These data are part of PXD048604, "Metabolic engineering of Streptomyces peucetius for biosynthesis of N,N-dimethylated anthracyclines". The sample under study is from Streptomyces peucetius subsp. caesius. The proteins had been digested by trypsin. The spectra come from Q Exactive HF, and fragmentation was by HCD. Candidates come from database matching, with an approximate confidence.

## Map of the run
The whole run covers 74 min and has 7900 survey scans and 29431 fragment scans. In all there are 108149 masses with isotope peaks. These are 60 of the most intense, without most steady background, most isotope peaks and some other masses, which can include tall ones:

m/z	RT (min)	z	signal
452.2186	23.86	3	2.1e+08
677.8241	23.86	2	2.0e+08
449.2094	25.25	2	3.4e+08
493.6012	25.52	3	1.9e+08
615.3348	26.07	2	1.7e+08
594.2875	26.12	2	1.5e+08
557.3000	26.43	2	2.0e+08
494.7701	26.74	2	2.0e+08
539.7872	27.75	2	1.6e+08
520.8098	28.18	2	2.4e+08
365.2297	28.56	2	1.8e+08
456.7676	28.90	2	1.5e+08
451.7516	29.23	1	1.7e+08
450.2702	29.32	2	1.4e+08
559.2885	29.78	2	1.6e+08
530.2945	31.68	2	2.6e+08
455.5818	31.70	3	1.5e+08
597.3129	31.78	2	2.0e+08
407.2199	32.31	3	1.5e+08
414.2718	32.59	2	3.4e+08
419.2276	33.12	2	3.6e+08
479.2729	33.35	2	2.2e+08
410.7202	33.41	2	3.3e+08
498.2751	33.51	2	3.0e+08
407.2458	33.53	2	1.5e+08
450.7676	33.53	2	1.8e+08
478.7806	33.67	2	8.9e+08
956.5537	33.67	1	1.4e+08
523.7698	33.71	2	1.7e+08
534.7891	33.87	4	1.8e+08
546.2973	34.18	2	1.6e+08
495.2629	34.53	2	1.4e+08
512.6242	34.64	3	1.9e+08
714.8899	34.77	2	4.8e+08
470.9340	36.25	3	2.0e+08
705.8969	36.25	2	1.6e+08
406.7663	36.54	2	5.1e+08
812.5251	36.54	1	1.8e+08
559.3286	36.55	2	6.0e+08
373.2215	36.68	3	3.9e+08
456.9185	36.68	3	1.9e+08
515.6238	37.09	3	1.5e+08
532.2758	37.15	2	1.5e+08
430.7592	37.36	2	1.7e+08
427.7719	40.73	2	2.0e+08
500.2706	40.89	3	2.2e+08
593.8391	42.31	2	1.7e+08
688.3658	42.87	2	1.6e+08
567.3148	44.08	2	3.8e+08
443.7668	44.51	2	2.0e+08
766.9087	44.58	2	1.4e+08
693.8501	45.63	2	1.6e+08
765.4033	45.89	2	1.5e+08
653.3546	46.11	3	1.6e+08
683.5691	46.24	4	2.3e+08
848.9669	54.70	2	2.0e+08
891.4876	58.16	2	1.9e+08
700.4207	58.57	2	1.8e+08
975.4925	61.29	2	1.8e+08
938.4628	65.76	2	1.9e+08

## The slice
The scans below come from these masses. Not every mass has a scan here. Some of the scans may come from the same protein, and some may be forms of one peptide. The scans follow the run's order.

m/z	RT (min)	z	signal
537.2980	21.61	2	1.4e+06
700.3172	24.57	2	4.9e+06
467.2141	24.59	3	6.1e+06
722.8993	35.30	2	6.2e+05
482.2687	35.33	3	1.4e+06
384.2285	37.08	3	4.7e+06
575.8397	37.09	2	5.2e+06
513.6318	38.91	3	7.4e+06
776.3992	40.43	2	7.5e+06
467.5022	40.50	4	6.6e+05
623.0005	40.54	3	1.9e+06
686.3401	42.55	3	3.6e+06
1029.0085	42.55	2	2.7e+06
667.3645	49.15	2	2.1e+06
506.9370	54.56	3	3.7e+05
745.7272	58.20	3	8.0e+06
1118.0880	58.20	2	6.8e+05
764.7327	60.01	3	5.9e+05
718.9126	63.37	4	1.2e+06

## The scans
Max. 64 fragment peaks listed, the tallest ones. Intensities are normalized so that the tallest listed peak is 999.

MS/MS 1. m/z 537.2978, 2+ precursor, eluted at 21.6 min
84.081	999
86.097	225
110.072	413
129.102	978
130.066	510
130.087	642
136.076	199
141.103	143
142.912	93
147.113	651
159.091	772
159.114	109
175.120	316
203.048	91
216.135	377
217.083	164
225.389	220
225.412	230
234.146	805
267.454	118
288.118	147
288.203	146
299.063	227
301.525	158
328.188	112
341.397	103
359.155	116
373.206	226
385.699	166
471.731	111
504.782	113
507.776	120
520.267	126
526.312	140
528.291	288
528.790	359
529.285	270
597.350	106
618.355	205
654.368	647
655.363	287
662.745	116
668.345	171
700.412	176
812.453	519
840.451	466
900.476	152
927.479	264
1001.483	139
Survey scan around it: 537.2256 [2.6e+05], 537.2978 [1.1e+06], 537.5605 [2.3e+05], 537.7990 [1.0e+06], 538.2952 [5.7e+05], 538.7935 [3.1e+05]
Call: RLQQAGWSK
Posterior probability: 99%
Other candidates: -
Protein: Demethylmenaquinone methyltransferase (menG, A0ABY6I9N3)
Peaks accounted for: {"84.081": "imm(K-NH3)", "86.097": "imm(L/I)", "129.102": "y1-H2O", "130.087": "y1-NH3", "147.113": "y1", "159.091": "imm(W)", "216.135": "y2-H2O", "234.146": "y2", "526.312": "b4", "528.291": "p-H2O++", "528.790": "p-NH3++", "597.350": "b5", "654.368": "b6", "812.453": "a7", "840.451": "b7", "927.479": "b8"}

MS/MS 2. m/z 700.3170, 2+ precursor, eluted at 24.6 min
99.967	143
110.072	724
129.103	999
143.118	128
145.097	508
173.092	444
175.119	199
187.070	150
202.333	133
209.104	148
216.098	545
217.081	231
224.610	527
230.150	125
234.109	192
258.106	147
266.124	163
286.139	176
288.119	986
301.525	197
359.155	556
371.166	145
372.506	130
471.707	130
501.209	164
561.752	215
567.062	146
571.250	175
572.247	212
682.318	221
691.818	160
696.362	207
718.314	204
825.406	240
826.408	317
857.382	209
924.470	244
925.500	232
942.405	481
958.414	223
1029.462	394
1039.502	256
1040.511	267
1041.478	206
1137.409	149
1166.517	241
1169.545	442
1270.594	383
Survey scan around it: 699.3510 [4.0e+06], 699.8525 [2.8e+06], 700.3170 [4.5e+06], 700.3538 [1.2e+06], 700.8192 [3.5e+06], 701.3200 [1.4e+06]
Call: TADAVSHFEAHQS
Posterior probability: 99%
Other candidates: -
Peaks accounted for: {"110.072": "imm(H)", "145.097": "a2", "173.092": "b2", "187.070": "internal AD", "209.104": "internal AH", "216.098": "y2-H2O", "217.081": "y2-NH3", "234.109": "y2", "266.124": "internal HQ", "286.139": "internal DAV", "288.119": "b3", "359.155": "b4", "371.166": "y3", "471.707": "y8++", "501.209": "internal SHFE", "571.250": "y5", "682.318": "b7", "718.314": "y6", "942.405": "y8", "958.414": "b9", "1029.462": "b10", "1041.478": "y9", "1166.517": "b11"}

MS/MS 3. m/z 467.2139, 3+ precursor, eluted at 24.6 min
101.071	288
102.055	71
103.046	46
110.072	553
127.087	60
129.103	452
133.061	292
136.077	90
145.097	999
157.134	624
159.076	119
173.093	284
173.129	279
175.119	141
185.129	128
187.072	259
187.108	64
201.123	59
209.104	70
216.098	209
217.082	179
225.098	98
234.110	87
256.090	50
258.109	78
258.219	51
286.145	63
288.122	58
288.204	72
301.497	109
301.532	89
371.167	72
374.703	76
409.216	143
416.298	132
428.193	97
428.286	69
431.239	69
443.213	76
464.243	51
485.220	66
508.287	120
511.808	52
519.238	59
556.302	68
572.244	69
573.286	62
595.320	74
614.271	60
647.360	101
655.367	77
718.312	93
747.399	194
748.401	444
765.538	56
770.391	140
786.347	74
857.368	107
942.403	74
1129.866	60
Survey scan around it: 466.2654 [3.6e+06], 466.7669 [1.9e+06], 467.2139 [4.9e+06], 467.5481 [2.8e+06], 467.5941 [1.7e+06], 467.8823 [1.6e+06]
The same neutral mass as scan 2, in a different charge state and at about the same time. Shared peaks include that scan's b2, b3, y2, y3, y6 and y8.
Call: TADAVSHFEAHQS
Posterior probability: 99%
Other candidates: -
Peaks accounted for: {"101.071": "imm(Q)", "102.055": "imm(E)", "110.072": "imm(H)", "145.097": "a2", "173.093": "b2", "216.098": "y2-H2O", "217.082": "y2-NH3", "234.110": "y2", "258.109": "internal ADA", "288.122": "b3", "371.167": "y3", "428.193": "y7++", "614.271": "y11++", "718.312": "y6", "942.403": "y8"}

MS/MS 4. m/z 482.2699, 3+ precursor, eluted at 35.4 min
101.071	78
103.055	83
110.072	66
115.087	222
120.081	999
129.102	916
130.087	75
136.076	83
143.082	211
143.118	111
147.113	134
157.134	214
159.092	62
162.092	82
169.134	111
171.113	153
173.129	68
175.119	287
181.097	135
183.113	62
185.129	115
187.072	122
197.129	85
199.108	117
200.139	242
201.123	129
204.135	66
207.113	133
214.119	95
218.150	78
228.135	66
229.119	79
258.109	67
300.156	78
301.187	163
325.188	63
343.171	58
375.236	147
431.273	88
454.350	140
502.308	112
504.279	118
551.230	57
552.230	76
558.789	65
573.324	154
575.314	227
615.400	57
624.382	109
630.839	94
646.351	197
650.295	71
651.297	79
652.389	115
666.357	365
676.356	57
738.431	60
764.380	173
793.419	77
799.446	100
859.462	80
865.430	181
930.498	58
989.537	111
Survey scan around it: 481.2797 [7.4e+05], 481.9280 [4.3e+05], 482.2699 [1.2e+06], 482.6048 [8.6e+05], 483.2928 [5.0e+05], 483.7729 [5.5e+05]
Call: IADRPVFAAETVR
Posterior probability: 99%
Other candidates: -
Peaks accounted for: {"120.081": "imm(F)", "157.134": "a2", "175.119": "y1", "185.129": "b2", "300.156": "b3", "343.171": "internal ADR", "375.236": "y3", "504.279": "y4", "573.324": "y10++", "575.314": "y5", "630.839": "y11++", "646.351": "y6", "666.357": "y12++", "793.419": "y7", "799.446": "b7", "989.537": "y9"}

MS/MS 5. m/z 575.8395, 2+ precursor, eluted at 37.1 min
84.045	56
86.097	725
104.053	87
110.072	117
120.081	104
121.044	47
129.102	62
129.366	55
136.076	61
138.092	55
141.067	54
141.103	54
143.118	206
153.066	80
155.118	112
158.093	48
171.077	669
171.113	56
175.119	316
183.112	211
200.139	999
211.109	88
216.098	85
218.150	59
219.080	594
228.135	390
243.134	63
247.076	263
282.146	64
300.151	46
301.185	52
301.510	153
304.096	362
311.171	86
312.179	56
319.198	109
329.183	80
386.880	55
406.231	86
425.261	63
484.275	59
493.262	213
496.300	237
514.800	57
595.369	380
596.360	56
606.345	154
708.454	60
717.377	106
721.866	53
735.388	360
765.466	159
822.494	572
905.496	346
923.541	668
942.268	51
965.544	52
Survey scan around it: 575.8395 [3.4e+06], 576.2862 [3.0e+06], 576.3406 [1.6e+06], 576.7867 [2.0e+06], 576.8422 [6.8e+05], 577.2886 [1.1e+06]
Call: NLTGGIVALHR
Posterior probability: 99%
Other candidates: -
Protein: Demethylmenaquinone methyltransferase (menG, A0ABY6I9N3)
Peaks accounted for: {"86.097": "imm(L/I)", "110.072": "imm(H)", "143.118": "internal GI-CO", "158.093": "y1-NH3", "171.113": "internal GI", "175.119": "y1", "200.139": "a2", "211.109": "b2-NH3", "216.098": "internal TGG", "228.135": "b2", "301.185": "a3", "311.171": "b3-H2O", "312.179": "y2", "329.183": "b3", "425.261": "y3", "496.300": "y4", "595.369": "y5", "708.454": "y6", "765.466": "y7", "822.494": "y8", "923.541": "y9"}

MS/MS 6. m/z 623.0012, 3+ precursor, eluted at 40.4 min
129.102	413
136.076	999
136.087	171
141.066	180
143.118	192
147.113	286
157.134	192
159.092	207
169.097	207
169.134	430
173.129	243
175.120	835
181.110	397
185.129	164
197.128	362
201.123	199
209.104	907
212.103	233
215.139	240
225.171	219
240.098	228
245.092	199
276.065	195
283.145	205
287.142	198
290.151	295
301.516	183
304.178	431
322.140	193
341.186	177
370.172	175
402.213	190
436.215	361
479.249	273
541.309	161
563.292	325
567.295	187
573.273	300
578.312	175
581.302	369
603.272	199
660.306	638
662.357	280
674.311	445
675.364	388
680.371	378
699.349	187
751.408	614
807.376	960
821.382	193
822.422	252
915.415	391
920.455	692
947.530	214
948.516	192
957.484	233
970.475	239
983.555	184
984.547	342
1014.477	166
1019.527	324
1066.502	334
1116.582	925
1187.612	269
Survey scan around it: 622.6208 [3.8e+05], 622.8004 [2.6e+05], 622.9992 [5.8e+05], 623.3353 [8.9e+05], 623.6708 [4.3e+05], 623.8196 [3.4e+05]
Call: HALATSVAPVIFSHSSSR
Posterior probability: 99%
Other candidates: -
Protein: Dipeptidase (OGH68_13975, A0ABY6I6D4)
Peaks accounted for: {"157.134": "internal AL-CO", "169.097": "internal AP", "169.134": "internal PV-CO", "175.120": "y1", "181.110": "a2", "185.129": "internal AL", "197.128": "internal PV", "209.104": "b2", "287.142": "y5++", "304.178": "b3-H2O", "322.140": "y6-NH3++", "436.215": "y4", "563.292": "b6-H2O", "573.273": "y5", "581.302": "b6", "660.306": "y6", "662.357": "b7-H2O", "680.371": "b7", "751.408": "b8", "807.376": "y7", "920.455": "y8", "947.530": "b10", "1019.527": "y9", "1116.582": "y10", "1187.612": "y11"}

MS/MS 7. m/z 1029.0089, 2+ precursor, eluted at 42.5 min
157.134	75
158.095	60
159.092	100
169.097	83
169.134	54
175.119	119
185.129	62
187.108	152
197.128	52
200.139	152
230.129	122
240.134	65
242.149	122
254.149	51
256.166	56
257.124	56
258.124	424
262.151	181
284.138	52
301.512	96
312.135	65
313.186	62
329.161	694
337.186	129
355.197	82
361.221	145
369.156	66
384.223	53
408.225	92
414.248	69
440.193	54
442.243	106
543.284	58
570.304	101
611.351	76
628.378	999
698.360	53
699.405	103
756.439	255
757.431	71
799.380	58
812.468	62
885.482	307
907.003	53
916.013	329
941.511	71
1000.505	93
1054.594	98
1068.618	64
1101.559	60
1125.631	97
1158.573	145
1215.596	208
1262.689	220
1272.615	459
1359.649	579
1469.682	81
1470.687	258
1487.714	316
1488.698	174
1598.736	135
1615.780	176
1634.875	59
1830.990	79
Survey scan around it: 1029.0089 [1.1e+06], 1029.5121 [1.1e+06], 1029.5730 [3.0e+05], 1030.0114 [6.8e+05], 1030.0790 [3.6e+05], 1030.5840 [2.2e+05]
Call: WAALQQSGGGTDEGAPGLVSR
Posterior probability: 99%
Other candidates: -
Peaks accounted for: {"157.134": "internal AL-CO", "158.095": "y1-NH3", "159.092": "imm(W)", "169.097": "internal AP", "175.119": "y1", "185.129": "internal AL", "187.108": "internal VS", "230.129": "a2", "242.149": "internal LQ", "256.166": "internal AAL", "257.124": "internal QQ", "258.124": "b2", "262.151": "y2", "313.186": "internal ALQ", "329.161": "b3", "361.221": "y3", "384.223": "internal AALQ", "414.248": "a4", "442.243": "b4", "570.304": "b5", "611.351": "y6-NH3", "628.378": "y6", "698.360": "b6", "756.439": "y8", "799.380": "y17-H2O++", "885.482": "y9", "1000.505": "y10", "1101.559": "y11", "1158.573": "y12", "1215.596": "y13", "1272.615": "y14", "1359.649": "y15", "1469.682": "y16-H2O", "1470.687": "y16-NH3", "1487.714": "y16", "1598.736": "y17-NH3", "1615.780": "y17"}

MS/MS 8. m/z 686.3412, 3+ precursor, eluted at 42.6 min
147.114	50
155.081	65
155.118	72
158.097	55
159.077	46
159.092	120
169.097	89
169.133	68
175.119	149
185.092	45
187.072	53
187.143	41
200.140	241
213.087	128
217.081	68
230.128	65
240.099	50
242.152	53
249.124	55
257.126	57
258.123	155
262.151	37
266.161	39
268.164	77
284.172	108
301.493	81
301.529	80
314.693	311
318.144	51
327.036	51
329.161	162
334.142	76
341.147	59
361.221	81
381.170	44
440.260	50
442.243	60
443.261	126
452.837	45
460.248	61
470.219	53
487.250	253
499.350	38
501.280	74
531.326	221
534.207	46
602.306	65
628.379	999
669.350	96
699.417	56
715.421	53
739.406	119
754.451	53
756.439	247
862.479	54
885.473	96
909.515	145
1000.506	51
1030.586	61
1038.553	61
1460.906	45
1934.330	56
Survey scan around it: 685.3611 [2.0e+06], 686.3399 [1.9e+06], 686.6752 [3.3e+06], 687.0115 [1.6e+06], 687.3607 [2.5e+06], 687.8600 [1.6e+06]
Same neutral mass as scan 7, at another charge and at about the same time. Shared peaks include scan 7's b4, y1, y2, y3, y6, y8, y9 and y10.
Call: WAALQQSGGGTDEGAPGLVSR
Posterior probability: 99%
Other candidates: -
Peaks accounted for: {"155.081": "internal PG", "159.077": "internal GT", "159.092": "imm(W)", "169.097": "internal AP", "175.119": "y1", "187.072": "internal EG", "217.081": "internal TD", "230.128": "a2", "242.152": "internal LQ", "257.126": "internal QQ", "258.123": "b2", "262.151": "y2", "268.164": "internal PGL", "314.693": "y6++", "329.161": "b3", "361.221": "y3", "442.243": "b4", "531.326": "y5", "628.379": "y6", "699.417": "y7", "739.406": "y8-NH3", "756.439": "y8", "885.473": "y9", "1000.506": "y10"}

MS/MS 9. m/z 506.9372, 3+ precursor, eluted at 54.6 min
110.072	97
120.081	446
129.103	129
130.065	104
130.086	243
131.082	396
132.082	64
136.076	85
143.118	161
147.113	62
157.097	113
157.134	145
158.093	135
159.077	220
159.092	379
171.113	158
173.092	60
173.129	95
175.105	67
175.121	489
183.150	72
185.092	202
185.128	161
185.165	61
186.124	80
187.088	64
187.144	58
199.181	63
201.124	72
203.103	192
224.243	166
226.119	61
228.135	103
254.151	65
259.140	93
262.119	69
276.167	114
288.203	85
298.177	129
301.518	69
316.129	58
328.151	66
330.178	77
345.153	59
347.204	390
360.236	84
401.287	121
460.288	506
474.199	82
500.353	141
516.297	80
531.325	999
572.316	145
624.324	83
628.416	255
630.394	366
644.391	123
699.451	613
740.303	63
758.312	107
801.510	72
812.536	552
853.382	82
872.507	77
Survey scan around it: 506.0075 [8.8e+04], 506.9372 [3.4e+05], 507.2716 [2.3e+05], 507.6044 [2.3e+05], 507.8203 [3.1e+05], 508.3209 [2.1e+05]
Call: SAWEGTGSLVALATR
Posterior probability: 99%
Other candidates: -
Peaks accounted for: {"131.082": "a2", "143.118": "internal VA-CO", "157.134": "internal AL-CO", "158.093": "y1-NH3", "159.077": "b2", "159.092": "imm(W)", "171.113": "internal VA", "173.092": "internal AT", "173.129": "internal SL-CO", "175.121": "y1", "185.128": "internal AL", "201.124": "internal SL", "259.140": "y2-NH3", "276.167": "y2", "316.129": "internal WE", "330.178": "y3-NH3", "345.153": "b3", "347.204": "y3", "460.288": "y4", "474.199": "b4", "531.325": "y5", "630.394": "y6", "758.312": "b8-H2O"}
Probably co-isolated: TTLAQVLLR [z=2] - b2 203.103, y2 288.203, y3 401.287, y4 500.353, y5 628.416, y6 699.451, y7 812.536

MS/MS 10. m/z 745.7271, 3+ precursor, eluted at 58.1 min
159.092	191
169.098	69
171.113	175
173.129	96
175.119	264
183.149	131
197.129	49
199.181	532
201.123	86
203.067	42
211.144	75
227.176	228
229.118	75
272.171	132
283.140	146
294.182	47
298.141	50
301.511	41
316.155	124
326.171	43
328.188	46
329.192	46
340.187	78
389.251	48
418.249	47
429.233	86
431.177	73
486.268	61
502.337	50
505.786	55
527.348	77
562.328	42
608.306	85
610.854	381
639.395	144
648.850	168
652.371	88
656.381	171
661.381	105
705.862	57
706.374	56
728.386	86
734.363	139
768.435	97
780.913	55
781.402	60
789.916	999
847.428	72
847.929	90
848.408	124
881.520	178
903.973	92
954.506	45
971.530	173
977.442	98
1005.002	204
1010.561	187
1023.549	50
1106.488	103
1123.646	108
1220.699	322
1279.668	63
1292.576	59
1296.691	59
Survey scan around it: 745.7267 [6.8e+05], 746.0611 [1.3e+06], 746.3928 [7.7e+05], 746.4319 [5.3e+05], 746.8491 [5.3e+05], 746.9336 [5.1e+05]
Call: ILSDLDPANPLDSLDEVRPR
Posterior probability: 99%
Other candidates: -
Peaks accounted for: {"169.098": "internal PA", "173.129": "internal LS-CO", "175.119": "y1", "183.149": "internal PL-CO", "199.181": "a2", "201.123": "internal LS", "203.067": "internal SD", "211.144": "internal PL", "227.176": "b2", "229.118": "internal DL", "272.171": "y2", "283.140": "internal PAN", "326.171": "internal LDP", "429.233": "b4", "431.177": "internal SDLD", "486.268": "y8++", "527.348": "y4", "608.306": "internal PANPLD", "648.850": "y11++", "656.381": "y5", "780.913": "y14-H2O++", "781.402": "y14-NH3++", "789.916": "y14++", "847.428": "y15++", "847.929": "y15++ iso1", "903.973": "y16++", "954.506": "y8-NH3", "971.530": "y8", "1005.002": "y18++", "1279.668": "y11-NH3", "1296.691": "y11"}

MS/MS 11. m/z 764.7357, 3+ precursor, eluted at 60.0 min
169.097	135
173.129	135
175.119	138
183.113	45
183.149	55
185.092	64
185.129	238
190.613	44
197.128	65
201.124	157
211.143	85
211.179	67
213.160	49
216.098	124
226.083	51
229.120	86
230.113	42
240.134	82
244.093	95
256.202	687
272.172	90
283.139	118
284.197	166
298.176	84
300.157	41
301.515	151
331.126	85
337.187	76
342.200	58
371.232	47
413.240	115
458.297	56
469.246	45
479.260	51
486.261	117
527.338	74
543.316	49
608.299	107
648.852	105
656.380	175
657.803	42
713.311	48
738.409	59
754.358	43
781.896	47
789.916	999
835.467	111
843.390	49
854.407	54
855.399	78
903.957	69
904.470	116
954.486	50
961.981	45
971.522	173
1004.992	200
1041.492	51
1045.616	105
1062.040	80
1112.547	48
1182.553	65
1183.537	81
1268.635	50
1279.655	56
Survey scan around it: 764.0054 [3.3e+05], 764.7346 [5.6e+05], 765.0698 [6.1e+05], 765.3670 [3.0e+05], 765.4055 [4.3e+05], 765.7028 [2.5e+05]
Compared with scan 10, the neutral mass is about 57.03 Da heavier. Recurring here: scan 10's y2, y4, y5, y8, y11++, y14++, y16++ and y18++. Shifted by that mass: that scan's b2 to 284.197, b4 to 486.261.
Call: (cam)-ILSDLDPANPLDSLDEVRPR
Posterior probability: 70%
Other candidates: -
Peaks accounted for: {"169.097": "internal PA", "173.129": "internal LS-CO", "175.119": "y1", "183.113": "internal LS-H2O", "183.149": "internal PL-CO", "201.124": "internal LS", "211.143": "internal PL", "229.120": "internal DL", "256.202": "a2", "272.172": "y2", "283.139": "internal PAN", "284.197": "b2", "371.232": "b3", "486.261": "b4", "527.338": "y4", "648.852": "y11++", "656.380": "y5", "789.916": "y14++", "903.957": "y16++", "954.486": "y8-NH3", "971.522": "y8", "1004.992": "y18++", "1279.655": "y11-NH3"}

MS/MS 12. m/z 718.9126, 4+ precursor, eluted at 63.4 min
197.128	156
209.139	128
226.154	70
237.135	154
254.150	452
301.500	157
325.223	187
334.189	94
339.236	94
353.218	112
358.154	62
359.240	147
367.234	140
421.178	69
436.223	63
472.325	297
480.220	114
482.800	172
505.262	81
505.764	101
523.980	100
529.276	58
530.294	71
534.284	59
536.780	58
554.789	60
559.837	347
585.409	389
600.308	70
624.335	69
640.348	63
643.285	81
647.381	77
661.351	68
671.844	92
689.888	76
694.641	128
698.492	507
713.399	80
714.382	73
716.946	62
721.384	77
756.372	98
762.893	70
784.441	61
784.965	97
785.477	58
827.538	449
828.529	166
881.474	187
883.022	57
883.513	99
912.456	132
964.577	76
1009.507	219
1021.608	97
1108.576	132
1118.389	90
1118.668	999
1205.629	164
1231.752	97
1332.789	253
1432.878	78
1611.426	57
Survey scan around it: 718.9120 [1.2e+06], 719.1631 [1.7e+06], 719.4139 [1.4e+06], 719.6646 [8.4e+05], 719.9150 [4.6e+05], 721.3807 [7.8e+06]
Call: VPGVLYGHGIDPVHVTLPGHELLLALR
Posterior probability: 99%
Other candidates: -
Peaks accounted for: {"197.128": "b2", "209.139": "internal VH-CO", "226.154": "a3", "237.135": "internal VH", "254.150": "b3", "325.223": "a4", "334.189": "internal PVH", "353.218": "b4", "359.240": "y3", "367.234": "internal PGVL", "472.325": "y4", "482.800": "y8++", "530.294": "internal PGVLY", "554.789": "b11++", "559.837": "y10++", "585.409": "y5", "698.492": "y6", "721.384": "b14++", "784.965": "y14++", "827.538": "y7", "883.022": "y16++", "1021.608": "y9", "1108.576": "b11", "1118.668": "y10", "1205.629": "b12", "1231.752": "y11", "1332.789": "y12"}

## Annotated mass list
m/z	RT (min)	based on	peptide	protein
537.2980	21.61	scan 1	RLQQAGWSK	menG
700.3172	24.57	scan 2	TADAVSHFEAHQS	-
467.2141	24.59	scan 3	TADAVSHFEAHQS	-
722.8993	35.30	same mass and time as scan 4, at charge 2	IADRPVFAAETVR	-
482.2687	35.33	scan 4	IADRPVFAAETVR	-
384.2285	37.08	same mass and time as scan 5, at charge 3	NLTGGIVALHR	menG
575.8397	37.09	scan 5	NLTGGIVALHR	menG
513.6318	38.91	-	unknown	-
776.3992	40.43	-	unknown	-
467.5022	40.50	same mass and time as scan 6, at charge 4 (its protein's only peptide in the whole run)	HALATSVAPVIFSHSSSR	Dipeptidase (A0ABY6I6D4) (rests on one peptide)
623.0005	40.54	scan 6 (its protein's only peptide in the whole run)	HALATSVAPVIFSHSSSR	Dipeptidase (A0ABY6I6D4) (rests on one peptide)
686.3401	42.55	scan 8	WAALQQSGGGTDEGAPGLVSR	-
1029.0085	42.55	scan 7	WAALQQSGGGTDEGAPGLVSR	-
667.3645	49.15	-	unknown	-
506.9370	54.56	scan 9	SAWEGTGSLVALATR	-
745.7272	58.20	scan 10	ILSDLDPANPLDSLDEVRPR	-
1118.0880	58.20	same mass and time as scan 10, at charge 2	ILSDLDPANPLDSLDEVRPR	-
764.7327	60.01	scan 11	(cam)-ILSDLDPANPLDSLDEVRPR (uncertain)	-
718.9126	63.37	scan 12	VPGVLYGHGIDPVHVTLPGHELLLALR	-

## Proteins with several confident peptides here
- Scans 1 and 5: 2 peptides of Demethylmenaquinone methyltransferase (menG, A0ABY6I9N3). These scans cover residues 203-211 and 216-226 of its 231 residues.